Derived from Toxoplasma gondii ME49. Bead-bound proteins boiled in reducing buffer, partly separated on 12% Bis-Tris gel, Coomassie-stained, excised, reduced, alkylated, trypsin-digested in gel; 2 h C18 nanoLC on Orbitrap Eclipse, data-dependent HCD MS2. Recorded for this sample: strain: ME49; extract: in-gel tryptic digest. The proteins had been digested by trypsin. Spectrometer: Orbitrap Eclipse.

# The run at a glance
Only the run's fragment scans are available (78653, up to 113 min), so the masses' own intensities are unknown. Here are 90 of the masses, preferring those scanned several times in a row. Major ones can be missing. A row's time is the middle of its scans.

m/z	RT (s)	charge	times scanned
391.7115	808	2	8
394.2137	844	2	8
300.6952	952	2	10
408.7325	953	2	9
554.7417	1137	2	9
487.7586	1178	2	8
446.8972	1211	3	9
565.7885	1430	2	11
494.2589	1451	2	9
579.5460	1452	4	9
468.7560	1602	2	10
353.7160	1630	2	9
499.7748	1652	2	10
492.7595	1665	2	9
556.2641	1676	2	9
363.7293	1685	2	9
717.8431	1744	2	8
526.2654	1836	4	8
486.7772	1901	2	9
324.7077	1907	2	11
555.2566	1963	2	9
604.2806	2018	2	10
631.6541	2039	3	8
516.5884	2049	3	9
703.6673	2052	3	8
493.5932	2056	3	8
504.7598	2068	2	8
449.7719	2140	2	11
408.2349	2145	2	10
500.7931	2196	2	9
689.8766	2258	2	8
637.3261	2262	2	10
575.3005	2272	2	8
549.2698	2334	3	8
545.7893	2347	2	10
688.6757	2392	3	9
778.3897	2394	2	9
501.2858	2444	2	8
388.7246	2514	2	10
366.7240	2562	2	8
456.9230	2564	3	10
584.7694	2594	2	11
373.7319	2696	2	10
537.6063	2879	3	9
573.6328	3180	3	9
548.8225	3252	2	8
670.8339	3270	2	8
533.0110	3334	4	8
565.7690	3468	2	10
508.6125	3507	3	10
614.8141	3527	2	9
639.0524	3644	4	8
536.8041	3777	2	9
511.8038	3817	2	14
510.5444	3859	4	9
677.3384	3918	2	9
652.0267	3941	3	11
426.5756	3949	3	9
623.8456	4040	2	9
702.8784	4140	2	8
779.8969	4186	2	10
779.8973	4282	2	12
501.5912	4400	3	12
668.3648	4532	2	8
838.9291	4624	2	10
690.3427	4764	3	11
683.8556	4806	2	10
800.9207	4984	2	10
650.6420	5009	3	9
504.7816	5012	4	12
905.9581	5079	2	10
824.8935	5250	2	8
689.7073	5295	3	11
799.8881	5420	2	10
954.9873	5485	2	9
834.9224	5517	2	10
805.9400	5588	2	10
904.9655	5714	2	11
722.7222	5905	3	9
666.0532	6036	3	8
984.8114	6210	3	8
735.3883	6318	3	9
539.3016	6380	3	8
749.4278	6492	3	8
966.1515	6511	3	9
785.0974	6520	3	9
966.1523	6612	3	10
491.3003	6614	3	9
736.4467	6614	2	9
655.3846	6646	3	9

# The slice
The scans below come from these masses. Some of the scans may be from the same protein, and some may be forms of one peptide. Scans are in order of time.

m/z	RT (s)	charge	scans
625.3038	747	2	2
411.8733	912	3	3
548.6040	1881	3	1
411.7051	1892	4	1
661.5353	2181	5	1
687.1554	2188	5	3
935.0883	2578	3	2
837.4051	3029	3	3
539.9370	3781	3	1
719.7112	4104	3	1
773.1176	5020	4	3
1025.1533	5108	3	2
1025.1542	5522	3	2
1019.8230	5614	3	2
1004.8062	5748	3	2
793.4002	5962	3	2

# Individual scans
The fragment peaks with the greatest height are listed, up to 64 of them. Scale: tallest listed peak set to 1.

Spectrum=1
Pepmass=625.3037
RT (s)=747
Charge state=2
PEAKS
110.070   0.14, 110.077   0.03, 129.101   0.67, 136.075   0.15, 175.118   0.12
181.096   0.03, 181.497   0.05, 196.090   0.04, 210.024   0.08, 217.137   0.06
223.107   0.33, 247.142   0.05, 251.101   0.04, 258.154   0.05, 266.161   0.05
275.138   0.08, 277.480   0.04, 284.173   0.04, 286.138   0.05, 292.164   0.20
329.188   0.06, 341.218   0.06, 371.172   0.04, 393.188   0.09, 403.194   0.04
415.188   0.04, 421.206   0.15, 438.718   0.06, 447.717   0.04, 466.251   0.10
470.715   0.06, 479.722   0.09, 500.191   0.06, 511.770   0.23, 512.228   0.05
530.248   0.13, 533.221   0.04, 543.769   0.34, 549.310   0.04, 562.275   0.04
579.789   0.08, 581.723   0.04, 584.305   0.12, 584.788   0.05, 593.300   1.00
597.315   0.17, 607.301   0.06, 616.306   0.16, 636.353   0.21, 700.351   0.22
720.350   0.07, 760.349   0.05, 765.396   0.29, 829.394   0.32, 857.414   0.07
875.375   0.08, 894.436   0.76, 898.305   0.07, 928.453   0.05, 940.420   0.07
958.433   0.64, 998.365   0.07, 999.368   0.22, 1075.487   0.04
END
Fragment assignments:
m/z 175.118: y1 +R
m/z 393.188: y3 +AM[Oxidation]
m/z 530.248: y4 +H
m/z 700.351: y6 +GL
m/z 829.394: y7 +E
m/z 958.433: y8 +E
m/z 479.722: y8++
m/z 543.769: y9++ +K
m/z 292.164: b2 +YK
m/z 421.206: b3 +E
m/z 720.350: b6 +EGL
m/z 857.414: b7 +H
m/z 928.453: b8 +A
m/z 1075.487: b9 +M[Oxidation]
m/z 258.154: y2-CH4SO
m/z 466.251: y4-CH4SO
m/z 636.353: y6-CH4SO
m/z 765.396: y7-CH4SO
m/z 894.436: y8-CH4SO
m/z 940.420: y8-H2O
m/z 470.715: y8-H2O++
m/z 511.770: y9-CH4SO++
m/z 275.138: b2-NH3
m/z 403.194: b3-H2O
m/z 533.221: b4-NH3
m/z 593.300: precursor-CH4SO++
m/z 110.070: imm H
m/z 136.075: imm Y
Best match: YKEEGLHAM[Oxidation]R (very strong, 99%)
From: RNA recognition motif-containing protein (TGME49_268200, A0A125YJ75)

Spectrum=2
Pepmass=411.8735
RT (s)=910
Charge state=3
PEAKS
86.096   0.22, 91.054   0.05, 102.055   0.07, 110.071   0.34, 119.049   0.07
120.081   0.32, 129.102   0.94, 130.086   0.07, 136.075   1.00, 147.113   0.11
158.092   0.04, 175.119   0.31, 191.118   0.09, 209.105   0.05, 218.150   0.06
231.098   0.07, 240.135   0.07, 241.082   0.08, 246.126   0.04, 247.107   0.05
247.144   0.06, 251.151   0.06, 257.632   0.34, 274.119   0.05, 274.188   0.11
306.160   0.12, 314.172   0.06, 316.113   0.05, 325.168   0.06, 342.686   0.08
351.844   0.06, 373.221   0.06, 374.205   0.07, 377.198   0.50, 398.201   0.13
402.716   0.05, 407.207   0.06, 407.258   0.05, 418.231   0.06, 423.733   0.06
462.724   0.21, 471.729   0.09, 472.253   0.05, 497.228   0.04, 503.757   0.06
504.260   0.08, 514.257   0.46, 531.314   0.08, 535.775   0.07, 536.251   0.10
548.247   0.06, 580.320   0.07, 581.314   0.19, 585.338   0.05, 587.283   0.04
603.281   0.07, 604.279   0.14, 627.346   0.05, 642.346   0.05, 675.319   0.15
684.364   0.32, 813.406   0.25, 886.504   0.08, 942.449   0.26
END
Relative to scan 1, the neutral mass is about 15.99 Da lighter. Shared peaks include that scan's y1. Moved by the same mass: scan 1's y3 to 377.198, y4 to 514.257, y6 to 684.364, y7 to 813.406, y8 to 942.449.
Fragment assignments:
m/z 175.119: y1 +R
m/z 306.160: y2 +M
m/z 377.198: y3 +A
m/z 514.257: y4 +H
m/z 257.632: y4++
m/z 627.346: y5 +L
m/z 314.172: y5++
m/z 684.364: y6 +G
m/z 342.686: y6++
m/z 813.406: y7 +E
m/z 407.207: y7++
m/z 942.449: y8 +E
m/z 471.729: y8++
m/z 535.775: y9++ +K
m/z 158.092: y1-NH3
m/z 497.228: y4-NH3
m/z 398.201: y7-H2O++
m/z 462.724: y8-H2O++
m/z 209.105: int(HA)
m/z 251.151: int(LH)
m/z 316.113: int(EEG)
m/z 86.096: imm L/I
m/z 102.055: imm E
m/z 110.071: imm H
m/z 136.075: imm Y
Best match: YKEEGLHAMR (very strong, 99%)
From: RNA recognition motif-containing protein (TGME49_268200, A0A125YJ75)

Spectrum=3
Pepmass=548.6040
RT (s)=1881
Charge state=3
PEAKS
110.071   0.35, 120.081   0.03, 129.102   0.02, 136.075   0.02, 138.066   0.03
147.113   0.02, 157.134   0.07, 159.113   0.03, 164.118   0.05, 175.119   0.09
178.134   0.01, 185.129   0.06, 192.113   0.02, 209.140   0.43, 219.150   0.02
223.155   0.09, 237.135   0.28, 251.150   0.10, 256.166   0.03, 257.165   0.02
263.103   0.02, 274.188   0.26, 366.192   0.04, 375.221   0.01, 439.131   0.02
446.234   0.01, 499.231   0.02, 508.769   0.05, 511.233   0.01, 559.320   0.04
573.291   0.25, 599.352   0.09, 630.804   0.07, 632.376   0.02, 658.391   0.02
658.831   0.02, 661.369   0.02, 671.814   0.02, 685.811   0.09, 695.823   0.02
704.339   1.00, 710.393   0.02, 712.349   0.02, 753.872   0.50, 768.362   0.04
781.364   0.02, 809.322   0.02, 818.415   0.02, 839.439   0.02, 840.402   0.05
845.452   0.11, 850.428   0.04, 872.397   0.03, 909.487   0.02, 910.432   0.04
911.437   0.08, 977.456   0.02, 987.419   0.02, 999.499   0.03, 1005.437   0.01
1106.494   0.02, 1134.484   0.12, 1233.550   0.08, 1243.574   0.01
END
Fragment assignments:
m/z 175.119: y1 +R
m/z 274.188: y2 +V
m/z 599.352: y5 +PVE
m/z 508.769: y8++ +C[Carbamidomethyl]TR
m/z 573.291: y9++ +E
m/z 630.804: y10++ +D
m/z 704.339: y11++ +F
m/z 753.872: y12++ +V
m/z 237.135: b2 +HV
m/z 499.231: b4 +FD
m/z 685.811: b11++
m/z 999.499: y8-NH3
m/z 1243.574: y10-NH3
m/z 695.823: y11-NH3++
m/z 366.192: b3-H2O
m/z 209.140: a2
m/z 263.103: int(FD)
m/z 110.071: imm H
m/z 120.081: imm F
Best match: HVFDEC[Carbamidomethyl]TRPVEVR (very strong, 99%)
From: RNA recognition motif-containing protein (TGME49_268200, A0A125YJ75)

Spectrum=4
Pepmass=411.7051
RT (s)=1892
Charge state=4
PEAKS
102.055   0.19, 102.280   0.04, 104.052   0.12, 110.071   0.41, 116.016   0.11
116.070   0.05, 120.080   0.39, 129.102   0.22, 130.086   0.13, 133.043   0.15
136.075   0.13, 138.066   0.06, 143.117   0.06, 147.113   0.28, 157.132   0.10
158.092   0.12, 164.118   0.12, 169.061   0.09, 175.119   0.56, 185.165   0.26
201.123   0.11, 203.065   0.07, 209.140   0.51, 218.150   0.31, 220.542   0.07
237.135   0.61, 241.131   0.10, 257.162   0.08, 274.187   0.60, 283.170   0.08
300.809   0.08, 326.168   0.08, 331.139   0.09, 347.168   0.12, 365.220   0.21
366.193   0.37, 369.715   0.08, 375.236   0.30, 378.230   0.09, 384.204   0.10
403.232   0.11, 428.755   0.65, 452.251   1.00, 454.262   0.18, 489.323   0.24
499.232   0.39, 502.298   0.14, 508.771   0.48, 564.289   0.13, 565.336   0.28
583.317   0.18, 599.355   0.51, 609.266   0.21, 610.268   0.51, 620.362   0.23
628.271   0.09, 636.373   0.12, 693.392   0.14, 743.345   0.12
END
Same neutral mass as scan 3, in a different charge state and at about the same time. The peaks in common include that scan's b2, b4, y1, y2, y5 and y8++.
Fragment assignments:
m/z 175.119: y1 +R
m/z 274.187: y2 +V
m/z 403.232: y3 +E
m/z 502.298: y4 +V
m/z 599.355: y5 +P
m/z 378.230: y6++ +R
m/z 428.755: y7++ +T
m/z 508.771: y8++ +C[Carbamidomethyl]
m/z 237.135: b2 +HV
m/z 384.204: b3 +F
m/z 499.232: b4 +D
m/z 628.271: b5 +E
m/z 158.092: y1-NH3
m/z 257.162: y2-NH3
m/z 369.715: y6-NH3++
m/z 564.289: y9-H2O++
m/z 366.193: b3-H2O
m/z 610.268: b5-H2O
m/z 209.140: a2
m/z 102.055: imm E
m/z 110.071: imm H
m/z 120.080: imm F
m/z 133.043: imm C(cam)
Best match: HVFDEC[Carbamidomethyl]TRPVEVR (very strong, 99%)
From: RNA recognition motif-containing protein (TGME49_268200, A0A125YJ75)

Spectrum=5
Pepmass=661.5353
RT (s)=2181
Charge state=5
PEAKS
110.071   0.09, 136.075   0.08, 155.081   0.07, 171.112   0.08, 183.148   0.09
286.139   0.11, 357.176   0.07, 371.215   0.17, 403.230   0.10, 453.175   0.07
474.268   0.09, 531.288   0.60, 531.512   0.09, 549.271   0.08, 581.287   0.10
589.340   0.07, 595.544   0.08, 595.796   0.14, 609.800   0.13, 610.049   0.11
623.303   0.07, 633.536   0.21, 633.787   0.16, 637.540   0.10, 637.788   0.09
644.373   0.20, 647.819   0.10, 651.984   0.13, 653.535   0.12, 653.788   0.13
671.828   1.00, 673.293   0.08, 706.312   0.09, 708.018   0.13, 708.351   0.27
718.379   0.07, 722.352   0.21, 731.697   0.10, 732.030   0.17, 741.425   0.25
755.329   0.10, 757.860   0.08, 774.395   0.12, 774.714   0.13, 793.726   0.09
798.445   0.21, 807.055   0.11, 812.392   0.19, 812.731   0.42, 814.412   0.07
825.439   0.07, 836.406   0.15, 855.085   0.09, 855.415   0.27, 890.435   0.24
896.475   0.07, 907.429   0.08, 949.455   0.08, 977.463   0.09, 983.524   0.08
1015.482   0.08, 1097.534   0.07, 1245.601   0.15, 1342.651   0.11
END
Fragment assignments:
m/z 403.230: y4
m/z 474.268: y5 +A
m/z 531.288: y6 +G
m/z 644.373: y7 +L
m/z 741.425: y8 +P
m/z 371.215: y8++
m/z 798.445: y9 +G
m/z 983.524: y12 +GGA
m/z 453.175: b4
m/z 647.819: b11++
m/z 977.463: b18++
m/z 651.984: b18+++
m/z 708.018: b20+++ +PA
m/z 731.697: b21+++ +A
m/z 774.395: b22+++ +Q
m/z 812.392: b24+++ +GG
m/z 855.085: b26+++ +AG
m/z 110.071: imm H
m/z 708.351: b20+++ 13C
m/z 732.030: b21+++ 13C
m/z 812.731: b24+++ 13C
m/z 855.415: b26+++ 13C
Best match: GEEHHVQHLLNVHAASHGPAAQGGAGPLGAGAQK (strong, 90%)
From: RNA recognition motif-containing protein (TGME49_268200, A0A125YJ75)
Further peaks fit a co-eluting peptide: VADALATPPSGEEVKEENK, charge 3, m/z 662.00; its peaks: b2 171.112, b3 286.139, b4 357.176, y11 1245.601, y12 1342.651

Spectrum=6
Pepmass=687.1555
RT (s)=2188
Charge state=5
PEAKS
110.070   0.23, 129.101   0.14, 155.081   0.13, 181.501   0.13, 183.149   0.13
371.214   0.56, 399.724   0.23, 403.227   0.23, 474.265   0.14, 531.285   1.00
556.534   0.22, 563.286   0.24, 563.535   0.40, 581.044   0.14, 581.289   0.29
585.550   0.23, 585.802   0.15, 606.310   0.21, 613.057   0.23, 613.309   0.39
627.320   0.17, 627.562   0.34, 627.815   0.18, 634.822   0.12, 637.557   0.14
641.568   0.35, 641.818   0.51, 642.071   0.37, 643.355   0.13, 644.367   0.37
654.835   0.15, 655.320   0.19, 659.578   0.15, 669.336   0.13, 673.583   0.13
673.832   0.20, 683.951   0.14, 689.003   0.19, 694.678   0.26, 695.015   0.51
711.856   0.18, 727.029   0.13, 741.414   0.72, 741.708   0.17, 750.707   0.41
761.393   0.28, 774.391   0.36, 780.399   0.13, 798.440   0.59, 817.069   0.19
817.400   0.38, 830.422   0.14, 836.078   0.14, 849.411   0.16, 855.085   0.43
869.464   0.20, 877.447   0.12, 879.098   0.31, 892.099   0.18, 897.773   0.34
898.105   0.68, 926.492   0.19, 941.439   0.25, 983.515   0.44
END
Relative to scan 5, this peptide measures about 128.10 Da heavier. The peaks in common include that scan's y4, y5, y6, y7, y8, y8++, y9 and y12. Moved by the same mass, divided by the ion's charge: that scan's b11++ to 711.856 (b12++ here), b18+++ to 694.678 (b19+++ here), b20+++ to 750.707 (b21+++ here), b21+++ to 774.391 (b22+++ here), b24+++ to 855.085 (b25+++ here).
Fragment assignments:
m/z 403.227: y4
m/z 474.265: y5 +A
m/z 531.285: y6 +G
m/z 644.367: y7 +L
m/z 741.414: y8 +P
m/z 371.214: y8++
m/z 798.440: y9 +G
m/z 399.724: y9++
m/z 926.492: y11 +GA
m/z 983.515: y12 +G
m/z 654.835: b11++
m/z 711.856: b12++ +N
m/z 761.393: b13++ +V
m/z 694.678: b19+++
m/z 727.029: b20+++ +P
m/z 750.707: b21+++ +A
m/z 774.391: b22+++ +A
m/z 817.069: b23+++ +Q
m/z 836.078: b24+++ +G
m/z 855.085: b25+++ +G
m/z 897.773: b27+++ +AG
m/z 129.101: y1-H2O
m/z 155.081: int(GP)
m/z 110.070: imm H
m/z 695.015: b19+++ 13C
m/z 817.400: b23+++ 13C
m/z 898.105: b27+++ 13C
Best match: KGEEHHVQHLLNVHAASHGPAAQGGAGPLGAGAQK (very strong, 99%)
From: RNA recognition motif-containing protein (TGME49_268200, A0A125YJ75)

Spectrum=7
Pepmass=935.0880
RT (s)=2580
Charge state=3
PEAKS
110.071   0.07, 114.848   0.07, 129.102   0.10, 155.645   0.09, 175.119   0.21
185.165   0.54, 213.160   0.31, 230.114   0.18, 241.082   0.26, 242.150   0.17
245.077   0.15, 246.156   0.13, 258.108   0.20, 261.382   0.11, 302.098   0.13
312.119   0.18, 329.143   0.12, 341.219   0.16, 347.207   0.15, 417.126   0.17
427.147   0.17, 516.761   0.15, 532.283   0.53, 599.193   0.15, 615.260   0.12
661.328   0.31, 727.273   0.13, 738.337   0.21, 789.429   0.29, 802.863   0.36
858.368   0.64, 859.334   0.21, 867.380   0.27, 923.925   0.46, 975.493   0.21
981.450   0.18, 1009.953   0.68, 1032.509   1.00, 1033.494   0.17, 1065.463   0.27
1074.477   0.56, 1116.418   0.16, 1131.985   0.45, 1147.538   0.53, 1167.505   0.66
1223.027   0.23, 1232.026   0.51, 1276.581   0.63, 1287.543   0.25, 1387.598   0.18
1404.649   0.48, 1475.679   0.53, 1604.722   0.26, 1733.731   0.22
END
Fragment assignments:
m/z 175.119: y1 +R
m/z 246.156: y2 +A
m/z 347.207: y3 +T
m/z 532.283: y5 +GQ
m/z 661.328: y6 +E
m/z 789.429: y7 +K
m/z 975.493: y9 +GE
m/z 1032.509: y10 +G
m/z 516.761: y10++
m/z 1147.538: y11 +D
m/z 1276.581: y12 +E
m/z 1404.649: y13 +Q
m/z 1475.679: y14 +A
m/z 738.337: y14++
m/z 1604.722: y15 +E
m/z 802.863: y15++
m/z 867.380: y16++ +E
m/z 923.925: y17++ +L
m/z 981.450: y18++ +D
m/z 1009.953: y19++ +G
m/z 1074.477: y20++ +E
m/z 1131.985: y21++ +D
m/z 1167.505: y22++ +A
m/z 1232.026: y23++ +E
m/z 213.160: b2 +VL
m/z 341.219: b3 +Q
m/z 1387.598: y13-NH3
m/z 858.368: y16-H2O++
m/z 1065.463: y20-H2O++
m/z 1223.027: y23-H2O++
m/z 1287.543: y24-NH3++
m/z 185.165: a2
m/z 230.114: int(QT)
m/z 242.150: int(LQ)
m/z 245.077: int(DE)
m/z 258.108: int(QE)
m/z 302.098: int(DEG)
m/z 417.126: int(DEGD)
Best match: VLQEADEGDLEEAQEDGGEKEGQTAR (very strong, 99%)
From: RNA recognition motif-containing protein (TGME49_215230, S8EST1)

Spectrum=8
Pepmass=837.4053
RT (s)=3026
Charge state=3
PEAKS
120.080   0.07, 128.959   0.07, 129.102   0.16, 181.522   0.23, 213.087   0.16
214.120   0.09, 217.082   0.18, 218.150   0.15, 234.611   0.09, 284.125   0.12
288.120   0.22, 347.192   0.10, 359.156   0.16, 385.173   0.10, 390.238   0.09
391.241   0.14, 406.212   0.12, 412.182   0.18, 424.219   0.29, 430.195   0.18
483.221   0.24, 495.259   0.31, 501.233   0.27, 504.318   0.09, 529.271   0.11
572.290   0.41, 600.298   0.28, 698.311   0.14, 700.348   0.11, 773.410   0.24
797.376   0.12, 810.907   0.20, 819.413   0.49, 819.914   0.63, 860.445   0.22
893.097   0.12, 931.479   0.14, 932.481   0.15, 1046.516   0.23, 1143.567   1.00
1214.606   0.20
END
Fragment assignments:
m/z 218.150: y2 +AK
m/z 347.192: y3 +E
m/z 773.410: y8
m/z 860.445: y9 +S
m/z 931.479: y10 +A
m/z 1046.516: y11 +D
m/z 1143.567: y12 +P
m/z 572.290: y12++
m/z 1214.606: y13 +A
m/z 819.413: y17++
m/z 217.082: b2 +SE
m/z 288.120: b3 +A
m/z 359.156: b4 +A
m/z 430.195: b5 +A
m/z 501.233: b6 +A
m/z 600.298: b7 +V
m/z 129.102: y1-H2O
m/z 810.907: y17-NH3++
m/z 412.182: b5-H2O
m/z 483.221: b6-H2O
m/z 213.087: int(DP)
m/z 214.120: int(AAA)
m/z 284.125: int(APD)
m/z 424.219: int(PPTQ)
m/z 495.259: int(PPTQA)
m/z 819.914: y17++ 13C
m/z 932.481: y10 13C
Best match: SEAAAAVASDPPTQAPDASGAQAVEAK (very strong, 99%)
From: RNA recognition motif-containing protein (TGME49_215230, S8EST1)

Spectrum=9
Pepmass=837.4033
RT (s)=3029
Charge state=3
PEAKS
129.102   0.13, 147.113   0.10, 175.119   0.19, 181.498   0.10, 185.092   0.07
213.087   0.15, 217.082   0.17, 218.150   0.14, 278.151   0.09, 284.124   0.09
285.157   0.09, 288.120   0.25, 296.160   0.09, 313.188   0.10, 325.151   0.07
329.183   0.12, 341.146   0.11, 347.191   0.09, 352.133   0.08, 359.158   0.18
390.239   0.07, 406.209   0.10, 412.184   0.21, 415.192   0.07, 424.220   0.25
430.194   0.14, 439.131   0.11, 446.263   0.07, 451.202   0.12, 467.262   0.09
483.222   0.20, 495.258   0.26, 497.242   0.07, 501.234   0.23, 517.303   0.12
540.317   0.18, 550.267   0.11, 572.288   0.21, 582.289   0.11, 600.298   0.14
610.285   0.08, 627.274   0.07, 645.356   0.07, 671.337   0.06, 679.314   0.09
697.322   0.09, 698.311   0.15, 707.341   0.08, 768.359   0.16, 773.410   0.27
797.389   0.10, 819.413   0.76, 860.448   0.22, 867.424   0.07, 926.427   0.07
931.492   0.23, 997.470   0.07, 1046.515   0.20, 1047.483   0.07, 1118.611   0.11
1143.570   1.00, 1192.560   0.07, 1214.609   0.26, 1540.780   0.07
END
The same precursor as scan 8 and at about the same time. Shared peaks include that scan's y8, y9, y10, y11, y12, y12++, y13 and y17++.
Fragment assignments:
m/z 147.113: y1 +K
m/z 218.150: y2 +A
m/z 347.191: y3 +E
m/z 446.263: y4 +V
m/z 517.303: y5 +A
m/z 645.356: y6 +Q
m/z 773.410: y8 +GA
m/z 860.448: y9 +S
m/z 931.492: y10 +A
m/z 1046.515: y11 +D
m/z 1143.570: y12 +P
m/z 572.288: y12++
m/z 1214.609: y13 +A
m/z 1540.780: y16 +PTQ
m/z 819.413: y17++ +P
m/z 217.082: b2 +SE
m/z 288.120: b3 +A
m/z 359.158: b4 +A
m/z 430.194: b5 +A
m/z 501.234: b6 +A
m/z 600.298: b7 +V
m/z 671.337: b8 +A
m/z 129.102: y1-H2O
m/z 329.183: y3-H2O
m/z 341.146: b4-H2O
m/z 412.184: b5-H2O
m/z 483.222: b6-H2O
m/z 582.289: b7-H2O
m/z 185.092: int(DP-CO)
m/z 213.087: int(DP)
m/z 278.151: int(PPT-H2O)
m/z 284.124: int(APD)
m/z 285.157: int(AAAA)
m/z 296.160: int(PPT)
m/z 313.188: int(AAAV)
m/z 424.220: int(PPTQ)
m/z 495.258: int(PPTQA)
m/z 610.285: int(PTQAPD)
Best match: SEAAAAVASDPPTQAPDASGAQAVEAK (very strong, 99%)
From: RNA recognition motif-containing protein (TGME49_215230, S8EST1)

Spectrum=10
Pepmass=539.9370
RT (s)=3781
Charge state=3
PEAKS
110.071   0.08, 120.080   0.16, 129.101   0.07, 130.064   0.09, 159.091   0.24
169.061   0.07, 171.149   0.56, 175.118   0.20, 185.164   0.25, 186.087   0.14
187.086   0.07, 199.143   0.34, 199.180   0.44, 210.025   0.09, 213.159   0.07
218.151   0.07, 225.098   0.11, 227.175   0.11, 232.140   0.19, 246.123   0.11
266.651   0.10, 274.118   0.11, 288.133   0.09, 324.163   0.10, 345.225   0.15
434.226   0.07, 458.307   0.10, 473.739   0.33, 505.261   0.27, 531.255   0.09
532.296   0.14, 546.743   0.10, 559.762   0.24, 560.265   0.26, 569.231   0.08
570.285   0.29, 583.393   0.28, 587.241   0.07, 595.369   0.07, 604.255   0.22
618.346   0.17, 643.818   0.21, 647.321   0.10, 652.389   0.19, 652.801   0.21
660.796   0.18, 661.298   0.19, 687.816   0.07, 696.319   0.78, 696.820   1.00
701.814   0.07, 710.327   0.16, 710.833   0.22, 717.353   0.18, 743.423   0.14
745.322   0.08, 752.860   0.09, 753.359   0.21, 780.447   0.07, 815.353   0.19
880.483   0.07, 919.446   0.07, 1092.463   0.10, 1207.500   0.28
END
Fragment assignments:
m/z 175.118: y1 +R
m/z 532.296: y5
m/z 266.651: y5++
m/z 647.321: y6 +D
m/z 324.163: y6++
m/z 473.739: y9++ +AID
m/z 531.255: y10++ +D
m/z 559.762: y11++ +G
m/z 652.801: y12++ +W
m/z 696.319: y13++ +S
m/z 752.860: y14++ +L
m/z 227.175: b2 +LL
m/z 745.322: y7-NH3
m/z 199.180: a2
m/z 159.091: imm W
m/z 560.265: y11++ 13C
m/z 696.820: y13++ 13C
Best match: LLSWGDAIDDGSGRR (very strong, 99%)
From: RNA recognition motif-containing protein (TGME49_215230, S8EST1)

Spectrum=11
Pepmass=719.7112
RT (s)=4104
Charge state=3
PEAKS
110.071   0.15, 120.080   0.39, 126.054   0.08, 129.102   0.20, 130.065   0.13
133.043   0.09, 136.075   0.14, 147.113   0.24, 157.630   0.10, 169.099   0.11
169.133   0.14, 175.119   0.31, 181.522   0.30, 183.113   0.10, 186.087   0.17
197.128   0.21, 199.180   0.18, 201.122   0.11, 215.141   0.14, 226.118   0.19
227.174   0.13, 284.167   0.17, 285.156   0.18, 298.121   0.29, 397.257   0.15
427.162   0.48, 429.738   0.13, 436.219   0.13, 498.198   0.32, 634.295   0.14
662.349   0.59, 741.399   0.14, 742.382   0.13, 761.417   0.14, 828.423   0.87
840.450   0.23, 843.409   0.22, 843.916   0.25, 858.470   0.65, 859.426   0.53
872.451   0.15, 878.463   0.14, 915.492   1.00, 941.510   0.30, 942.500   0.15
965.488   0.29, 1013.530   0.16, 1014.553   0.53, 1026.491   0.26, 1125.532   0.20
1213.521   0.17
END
Fragment assignments:
m/z 175.119: y1 +R
m/z 662.349: y6
m/z 761.417: y7 +V
m/z 858.470: y8 +P
m/z 429.738: y8++
m/z 915.492: y9 +G
m/z 1014.553: y10 +V
m/z 186.087: b2 +QG
m/z 285.156: b3 +V
m/z 1026.491: b11-H2O
Best match: QGVLATGNESSVVGPVSAETVR (strong, 90%)
From: RNA recognition motif-containing protein (TGME49_215230, S8EST1)

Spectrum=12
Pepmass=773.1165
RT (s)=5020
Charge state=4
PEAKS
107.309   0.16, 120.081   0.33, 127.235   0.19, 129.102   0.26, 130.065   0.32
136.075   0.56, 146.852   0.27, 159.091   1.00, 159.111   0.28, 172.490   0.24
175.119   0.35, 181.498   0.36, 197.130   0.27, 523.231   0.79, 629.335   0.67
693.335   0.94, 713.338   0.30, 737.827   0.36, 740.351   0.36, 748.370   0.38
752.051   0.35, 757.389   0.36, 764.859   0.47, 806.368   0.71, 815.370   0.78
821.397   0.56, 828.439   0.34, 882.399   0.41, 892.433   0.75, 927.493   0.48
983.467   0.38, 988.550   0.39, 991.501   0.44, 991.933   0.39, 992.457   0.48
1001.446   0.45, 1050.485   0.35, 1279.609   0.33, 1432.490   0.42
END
Fragment assignments:
m/z 175.119: y1 +R
m/z 523.231: y5
m/z 693.335: y7 +GL
m/z 821.397: y8 +Q
m/z 892.433: y9 +A
m/z 991.501: y10 +V
m/z 629.335: y7-CH4SO
m/z 828.439: y9-CH4SO
m/z 991.933: b20-NH3++
m/z 120.081: imm F
m/z 159.091: imm W
Best match: QQQM[Oxidation]AGGQHNFGGLGTWAGGVVAQGLSGM[Oxidation]GR (weak, 60%); else another sequence or form (weak, 40%)
From: RNA recognition motif-containing protein (TGME49_268200, A0A125YJ75), if the peptide is right

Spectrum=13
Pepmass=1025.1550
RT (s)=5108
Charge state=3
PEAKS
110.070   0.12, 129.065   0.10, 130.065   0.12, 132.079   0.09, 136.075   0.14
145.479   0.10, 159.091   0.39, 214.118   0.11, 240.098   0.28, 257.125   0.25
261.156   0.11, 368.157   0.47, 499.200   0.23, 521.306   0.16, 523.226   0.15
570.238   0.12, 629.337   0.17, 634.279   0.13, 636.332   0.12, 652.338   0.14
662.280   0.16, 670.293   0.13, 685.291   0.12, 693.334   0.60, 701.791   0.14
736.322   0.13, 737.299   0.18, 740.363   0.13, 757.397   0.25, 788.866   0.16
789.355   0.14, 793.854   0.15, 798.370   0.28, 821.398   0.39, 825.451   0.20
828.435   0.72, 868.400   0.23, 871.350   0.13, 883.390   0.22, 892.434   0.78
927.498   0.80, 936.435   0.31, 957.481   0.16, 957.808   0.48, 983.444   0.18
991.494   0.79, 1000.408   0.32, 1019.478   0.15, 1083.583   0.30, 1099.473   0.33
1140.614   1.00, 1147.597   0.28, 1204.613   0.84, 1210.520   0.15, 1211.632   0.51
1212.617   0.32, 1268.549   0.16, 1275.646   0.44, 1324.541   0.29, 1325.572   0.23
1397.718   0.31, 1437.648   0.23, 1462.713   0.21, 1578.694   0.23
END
Fragment assignments:
m/z 523.226: y5
m/z 693.334: y7 +GL
m/z 821.398: y8 +Q
m/z 892.434: y9 +A
m/z 991.494: y10 +V
m/z 1147.597: y12 +GV
m/z 1204.613: y13 +G
m/z 1275.646: y14 +A
m/z 257.125: b2 +QQ
m/z 629.337: y7-CH4SO
m/z 757.397: y8-CH4SO
m/z 828.435: y9-CH4SO
m/z 927.498: y10-CH4SO
m/z 1140.614: y13-CH4SO
m/z 240.098: b2-NH3
m/z 368.157: b3-NH3
m/z 499.200: b4-NH3
m/z 570.238: b5-NH3
m/z 1210.520: b11-NH3
m/z 634.279: b12-NH3++
m/z 1324.541: b13-NH3
m/z 662.280: b13-H2O++
m/z 1437.648: b14-NH3
m/z 798.370: b16-NH3++
m/z 983.444: b20-H2O++
m/z 1019.478: precursor-NH3+++
m/z 129.065: int(AG)
m/z 214.118: int(GGV)
m/z 110.070: imm H
m/z 159.091: imm W
Best match: QQQMAGGQHNFGGLGTWAGGVVAQGLSGM[Oxidation]GR (strong, 90%)
From: RNA recognition motif-containing protein (TGME49_268200, A0A125YJ75)

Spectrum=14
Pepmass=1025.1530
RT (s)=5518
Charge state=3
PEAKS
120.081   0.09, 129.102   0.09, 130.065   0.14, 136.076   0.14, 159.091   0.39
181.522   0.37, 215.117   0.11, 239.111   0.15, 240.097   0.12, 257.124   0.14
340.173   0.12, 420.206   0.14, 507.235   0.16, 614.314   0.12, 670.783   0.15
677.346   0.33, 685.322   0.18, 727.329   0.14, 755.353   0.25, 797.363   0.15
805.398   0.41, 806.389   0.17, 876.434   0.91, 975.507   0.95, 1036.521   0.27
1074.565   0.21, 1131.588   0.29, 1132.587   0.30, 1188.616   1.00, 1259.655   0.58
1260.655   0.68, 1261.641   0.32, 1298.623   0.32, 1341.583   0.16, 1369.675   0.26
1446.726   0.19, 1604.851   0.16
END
Fragment assignments:
m/z 420.206: y4
m/z 507.235: y5 +S
m/z 677.346: y7 +GL
m/z 805.398: y8 +Q
m/z 876.434: y9 +A
m/z 975.507: y10 +V
m/z 1074.565: y11 +V
m/z 1131.588: y12 +G
m/z 1188.616: y13 +G
m/z 1259.655: y14 +A
m/z 257.124: b2 +QQ
m/z 215.117: y2-NH3
m/z 239.111: b2-H2O
m/z 240.097: b2-NH3
m/z 670.783: b13-NH3++
m/z 727.329: b14-NH3++
m/z 120.081: imm F
m/z 159.091: imm W
m/z 1132.587: y12 13C
m/z 1260.655: y14 13C
Best match: QQQM[Oxidation]AGGQHNFGGLGTWAGGVVAQGLSGMGR (strong, 90%)
From: RNA recognition motif-containing protein (TGME49_268200, A0A125YJ75)

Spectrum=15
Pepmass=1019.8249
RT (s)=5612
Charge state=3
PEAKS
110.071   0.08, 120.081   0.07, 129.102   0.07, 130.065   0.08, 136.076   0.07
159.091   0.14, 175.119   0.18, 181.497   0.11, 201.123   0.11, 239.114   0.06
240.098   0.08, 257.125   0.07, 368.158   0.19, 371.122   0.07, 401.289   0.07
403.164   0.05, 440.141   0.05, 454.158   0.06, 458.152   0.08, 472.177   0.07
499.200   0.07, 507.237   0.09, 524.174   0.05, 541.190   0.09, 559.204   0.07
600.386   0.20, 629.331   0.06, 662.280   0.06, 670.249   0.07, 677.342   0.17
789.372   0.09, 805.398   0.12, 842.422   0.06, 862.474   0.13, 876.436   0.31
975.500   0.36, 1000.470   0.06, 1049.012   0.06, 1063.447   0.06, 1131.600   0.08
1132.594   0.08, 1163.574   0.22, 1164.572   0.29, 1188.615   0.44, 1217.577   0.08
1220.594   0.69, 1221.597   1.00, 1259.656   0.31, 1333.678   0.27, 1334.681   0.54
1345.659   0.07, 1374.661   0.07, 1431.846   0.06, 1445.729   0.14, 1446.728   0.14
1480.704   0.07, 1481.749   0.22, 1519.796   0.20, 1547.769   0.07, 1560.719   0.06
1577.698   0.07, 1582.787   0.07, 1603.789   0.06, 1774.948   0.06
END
Compared with scan 14, this peptide measures about 15.98 Da lighter. Recurring here: scan 14's y5, y7, y8, y9, y10, y12, y13 and y14.
Fragment assignments:
m/z 175.119: y1 +R
m/z 507.237: y5
m/z 677.342: y7 +GL
m/z 805.398: y8 +Q
m/z 876.436: y9 +A
m/z 975.500: y10 +V
m/z 1131.600: y12 +GV
m/z 1188.615: y13 +G
m/z 1259.656: y14 +A
m/z 1445.729: y15 +W
m/z 1603.789: y17 +GT
m/z 257.125: b2 +QQ
m/z 239.114: b2-H2O
m/z 240.098: b2-NH3
m/z 368.158: b3-NH3
m/z 499.200: b4-NH3
m/z 1063.447: b10-NH3
m/z 662.280: b13-H2O++
m/z 110.071: imm H
m/z 120.081: imm F
m/z 159.091: imm W
m/z 1132.594: y12 13C
m/z 1446.728: y15 13C
Best match: QQQMAGGQHNFGGLGTWAGGVVAQGLSGMGR (strong, 90%)
From: RNA recognition motif-containing protein (TGME49_268200, A0A125YJ75)

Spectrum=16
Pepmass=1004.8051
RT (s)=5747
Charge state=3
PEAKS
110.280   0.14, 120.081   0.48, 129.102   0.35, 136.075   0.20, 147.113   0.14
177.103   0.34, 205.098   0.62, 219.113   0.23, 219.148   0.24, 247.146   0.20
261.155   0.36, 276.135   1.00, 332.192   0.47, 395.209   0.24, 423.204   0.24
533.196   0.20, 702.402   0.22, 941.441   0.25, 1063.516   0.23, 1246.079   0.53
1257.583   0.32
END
Fragment assignments:
m/z 147.113: y1 +K
m/z 261.155: y2 +N
m/z 332.192: y3 +A
m/z 1257.583: y11
m/z 1063.516: y20++
m/z 1246.079: y23++ +SYD
m/z 205.098: b2 +GF
m/z 276.135: b3 +A
m/z 423.204: b4 +F
m/z 129.102: y1-H2O
m/z 941.441: y18-NH3++
m/z 177.103: a2
m/z 395.209: a4
m/z 219.113: int(FA)
m/z 219.148: int(FV-CO)
m/z 247.146: int(FV)
m/z 120.081: imm F
m/z 136.075: imm Y
Best match: GFAFVSYDNIQSAANAVNHMNGC[Carbamidomethyl]LVANK (strong, 90%)
From: RNA recognition motif-containing protein (TGME49_268200, A0A125YJ75)

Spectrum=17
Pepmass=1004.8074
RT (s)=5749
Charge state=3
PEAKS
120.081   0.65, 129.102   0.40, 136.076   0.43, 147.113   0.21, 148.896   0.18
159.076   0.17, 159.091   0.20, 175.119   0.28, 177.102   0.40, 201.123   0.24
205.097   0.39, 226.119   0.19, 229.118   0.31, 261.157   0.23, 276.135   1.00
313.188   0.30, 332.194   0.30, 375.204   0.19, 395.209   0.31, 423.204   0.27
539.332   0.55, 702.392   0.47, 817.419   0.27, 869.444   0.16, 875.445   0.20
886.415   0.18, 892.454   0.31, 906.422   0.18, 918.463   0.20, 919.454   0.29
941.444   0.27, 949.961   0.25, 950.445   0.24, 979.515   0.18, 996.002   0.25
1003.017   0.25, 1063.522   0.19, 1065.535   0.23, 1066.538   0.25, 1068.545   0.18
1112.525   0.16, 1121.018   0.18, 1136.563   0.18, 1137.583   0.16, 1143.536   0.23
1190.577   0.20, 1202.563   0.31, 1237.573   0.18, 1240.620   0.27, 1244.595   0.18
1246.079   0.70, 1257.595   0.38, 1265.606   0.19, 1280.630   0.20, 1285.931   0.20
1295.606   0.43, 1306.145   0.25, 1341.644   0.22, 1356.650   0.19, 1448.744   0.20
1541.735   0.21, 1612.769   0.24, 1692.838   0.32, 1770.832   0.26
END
Same precursor as scan 16 and at about the same time. Recurring here: scan 16's b3, b4, y1, y2, y3, y11, y20++ and y23++.
Fragment assignments:
m/z 147.113: y1 +K
m/z 261.157: y2 +N
m/z 332.194: y3 +A
m/z 875.445: y8
m/z 1143.536: y10 +HM
m/z 1257.595: y11 +N
m/z 1356.650: y12 +V
m/z 1541.735: y14 +NA
m/z 1612.769: y15 +A
m/z 1770.832: y17 +SA
m/z 949.961: y18++ +Q
m/z 1063.522: y20++ +NI
m/z 1121.018: y21++ +D
m/z 1202.563: y22++ +Y
m/z 1246.079: y23++ +S
m/z 1295.606: y24++ +V
m/z 205.097: b2 +GF
m/z 276.135: b3 +A
m/z 423.204: b4 +F
m/z 129.102: y1-H2O
m/z 941.444: y18-NH3++
m/z 1112.525: y21-NH3++
m/z 1237.573: y23-NH3++
m/z 177.102: a2
m/z 395.209: a4
m/z 159.076: int(SA)
m/z 120.081: imm F
m/z 136.076: imm Y
Best match: GFAFVSYDNIQSAANAVNHMNGC[Carbamidomethyl]LVANK (very strong, 99%)
From: RNA recognition motif-containing protein (TGME49_268200, A0A125YJ75)
Further peaks fit a co-eluting peptide: SGDAAMVNMEPSKPMVVEAFTDYPPLGR, charge 3, m/z 1003.81; its peaks: y1 175.119, y5 539.332, y6 702.392, y7 817.419, y9 1065.535

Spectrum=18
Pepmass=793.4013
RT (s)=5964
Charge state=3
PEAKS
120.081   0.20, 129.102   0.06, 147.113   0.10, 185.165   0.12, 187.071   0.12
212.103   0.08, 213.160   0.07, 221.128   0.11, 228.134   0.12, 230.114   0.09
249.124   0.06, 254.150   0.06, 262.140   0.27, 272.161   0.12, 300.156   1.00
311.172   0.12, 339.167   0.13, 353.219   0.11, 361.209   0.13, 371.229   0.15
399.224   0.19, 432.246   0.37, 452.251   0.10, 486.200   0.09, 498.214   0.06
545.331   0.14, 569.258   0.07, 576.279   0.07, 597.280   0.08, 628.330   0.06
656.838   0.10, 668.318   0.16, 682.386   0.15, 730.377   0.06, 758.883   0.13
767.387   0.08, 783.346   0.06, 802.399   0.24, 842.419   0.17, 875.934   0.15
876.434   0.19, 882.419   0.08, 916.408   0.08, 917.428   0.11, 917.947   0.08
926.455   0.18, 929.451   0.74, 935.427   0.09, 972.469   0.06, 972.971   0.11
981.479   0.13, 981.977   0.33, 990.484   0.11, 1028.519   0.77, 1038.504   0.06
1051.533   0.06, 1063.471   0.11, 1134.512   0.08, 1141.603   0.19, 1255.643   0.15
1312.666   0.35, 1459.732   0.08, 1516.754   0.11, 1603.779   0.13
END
Fragment assignments:
m/z 147.113: y1 +K
m/z 262.140: y2 +D
m/z 361.209: y3 +V
m/z 432.246: y4 +A
m/z 545.331: y5 +I
m/z 682.386: y6 +H
m/z 842.419: y7 +C[Carbamidomethyl]
m/z 929.451: y8 +S
m/z 1028.519: y9 +V
m/z 1141.603: y10 +I
m/z 1255.643: y11 +N
m/z 1312.666: y12 +G
m/z 656.838: y12++
m/z 1459.732: y13 +F
m/z 730.377: y13++
m/z 1516.754: y14 +G
m/z 758.883: y14++
m/z 1603.779: y15 +S
m/z 802.399: y15++
m/z 875.934: y16++ +F
m/z 926.455: y17++ +T
m/z 990.484: y18++ +Q
m/z 187.071: b2 +AD
m/z 300.156: b3 +L
m/z 399.224: b4 +V
m/z 628.330: b6 +QT
m/z 917.428: b17++
m/z 129.102: y1-H2O
m/z 917.947: y17-NH3++
m/z 981.479: y18-H2O++
m/z 981.977: y18-NH3++
m/z 272.161: a3
m/z 371.229: a4
m/z 185.165: int(LV-CO)
m/z 212.103: int(QT-H2O)
m/z 213.160: int(LV)
m/z 221.128: int(TF-CO)
m/z 228.134: int(VQ)
m/z 230.114: int(QT)
m/z 249.124: int(TF)
m/z 498.214: int(SC[Carbamidomethyl]HI)
m/z 120.081: imm F
m/z 876.434: y16++ 13C
Best match: ADLVQTFSGFGNIVSC[Carbamidomethyl]HIAVDK (very strong, 99%)
From: RNA recognition motif-containing protein (TGME49_268200, A0A125YJ75)

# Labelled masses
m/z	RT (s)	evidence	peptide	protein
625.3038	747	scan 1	YKEEGLHAM[Oxidation]R	RNA recognition motif-containing protein (A0A125YJ75)
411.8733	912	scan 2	YKEEGLHAMR	RNA recognition motif-containing protein (A0A125YJ75)
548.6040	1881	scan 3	HVFDEC[Carbamidomethyl]TRPVEVR	RNA recognition motif-containing protein (A0A125YJ75)
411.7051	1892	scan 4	HVFDEC[Carbamidomethyl]TRPVEVR	RNA recognition motif-containing protein (A0A125YJ75)
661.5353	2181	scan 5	GEEHHVQHLLNVHAASHGPAAQGGAGPLGAGAQK	RNA recognition motif-containing protein (A0A125YJ75)
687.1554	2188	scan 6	KGEEHHVQHLLNVHAASHGPAAQGGAGPLGAGAQK	RNA recognition motif-containing protein (A0A125YJ75)
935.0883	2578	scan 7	VLQEADEGDLEEAQEDGGEKEGQTAR	RNA recognition motif-containing protein (S8EST1)
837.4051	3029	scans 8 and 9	SEAAAAVASDPPTQAPDASGAQAVEAK	RNA recognition motif-containing protein (S8EST1)
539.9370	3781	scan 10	LLSWGDAIDDGSGRR	RNA recognition motif-containing protein (S8EST1)
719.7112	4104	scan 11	QGVLATGNESSVVGPVSAETVR	RNA recognition motif-containing protein (S8EST1)
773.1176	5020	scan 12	QQQM[Oxidation]AGGQHNFGGLGTWAGGVVAQGLSGM[Oxidation]GR (uncertain)	RNA recognition motif-containing protein (A0A125YJ75), if the peptide is right
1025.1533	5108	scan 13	QQQMAGGQHNFGGLGTWAGGVVAQGLSGM[Oxidation]GR	RNA recognition motif-containing protein (A0A125YJ75)
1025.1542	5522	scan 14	QQQM[Oxidation]AGGQHNFGGLGTWAGGVVAQGLSGMGR	RNA recognition motif-containing protein (A0A125YJ75)
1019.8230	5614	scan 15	QQQMAGGQHNFGGLGTWAGGVVAQGLSGMGR	RNA recognition motif-containing protein (A0A125YJ75)
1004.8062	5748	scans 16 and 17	GFAFVSYDNIQSAANAVNHMNGC[Carbamidomethyl]LVANK	RNA recognition motif-containing protein (A0A125YJ75)
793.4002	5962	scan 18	ADLVQTFSGFGNIVSC[Carbamidomethyl]HIAVDK	RNA recognition motif-containing protein (A0A125YJ75)

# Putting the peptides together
- Scans 1, 2, 3, 4, 5, 6, 13, 14, 15, 16, 17 and 18: 7 peptides of RNA recognition motif-containing protein (TGME49_268200, A0A125YJ75). These scans cover residues 255-264, 270-282, 291-321, 422-443, 450-477 and 485-519 of its 648 residues. Scan 12 may belong here too.
- Scans 7, 8, 9, 10 and 11: 4 peptides of RNA recognition motif-containing protein (TGME49_215230, S8EST1). These scans cover residues 74-100, 207-228, 262-287 and 544-558 of its 728 residues.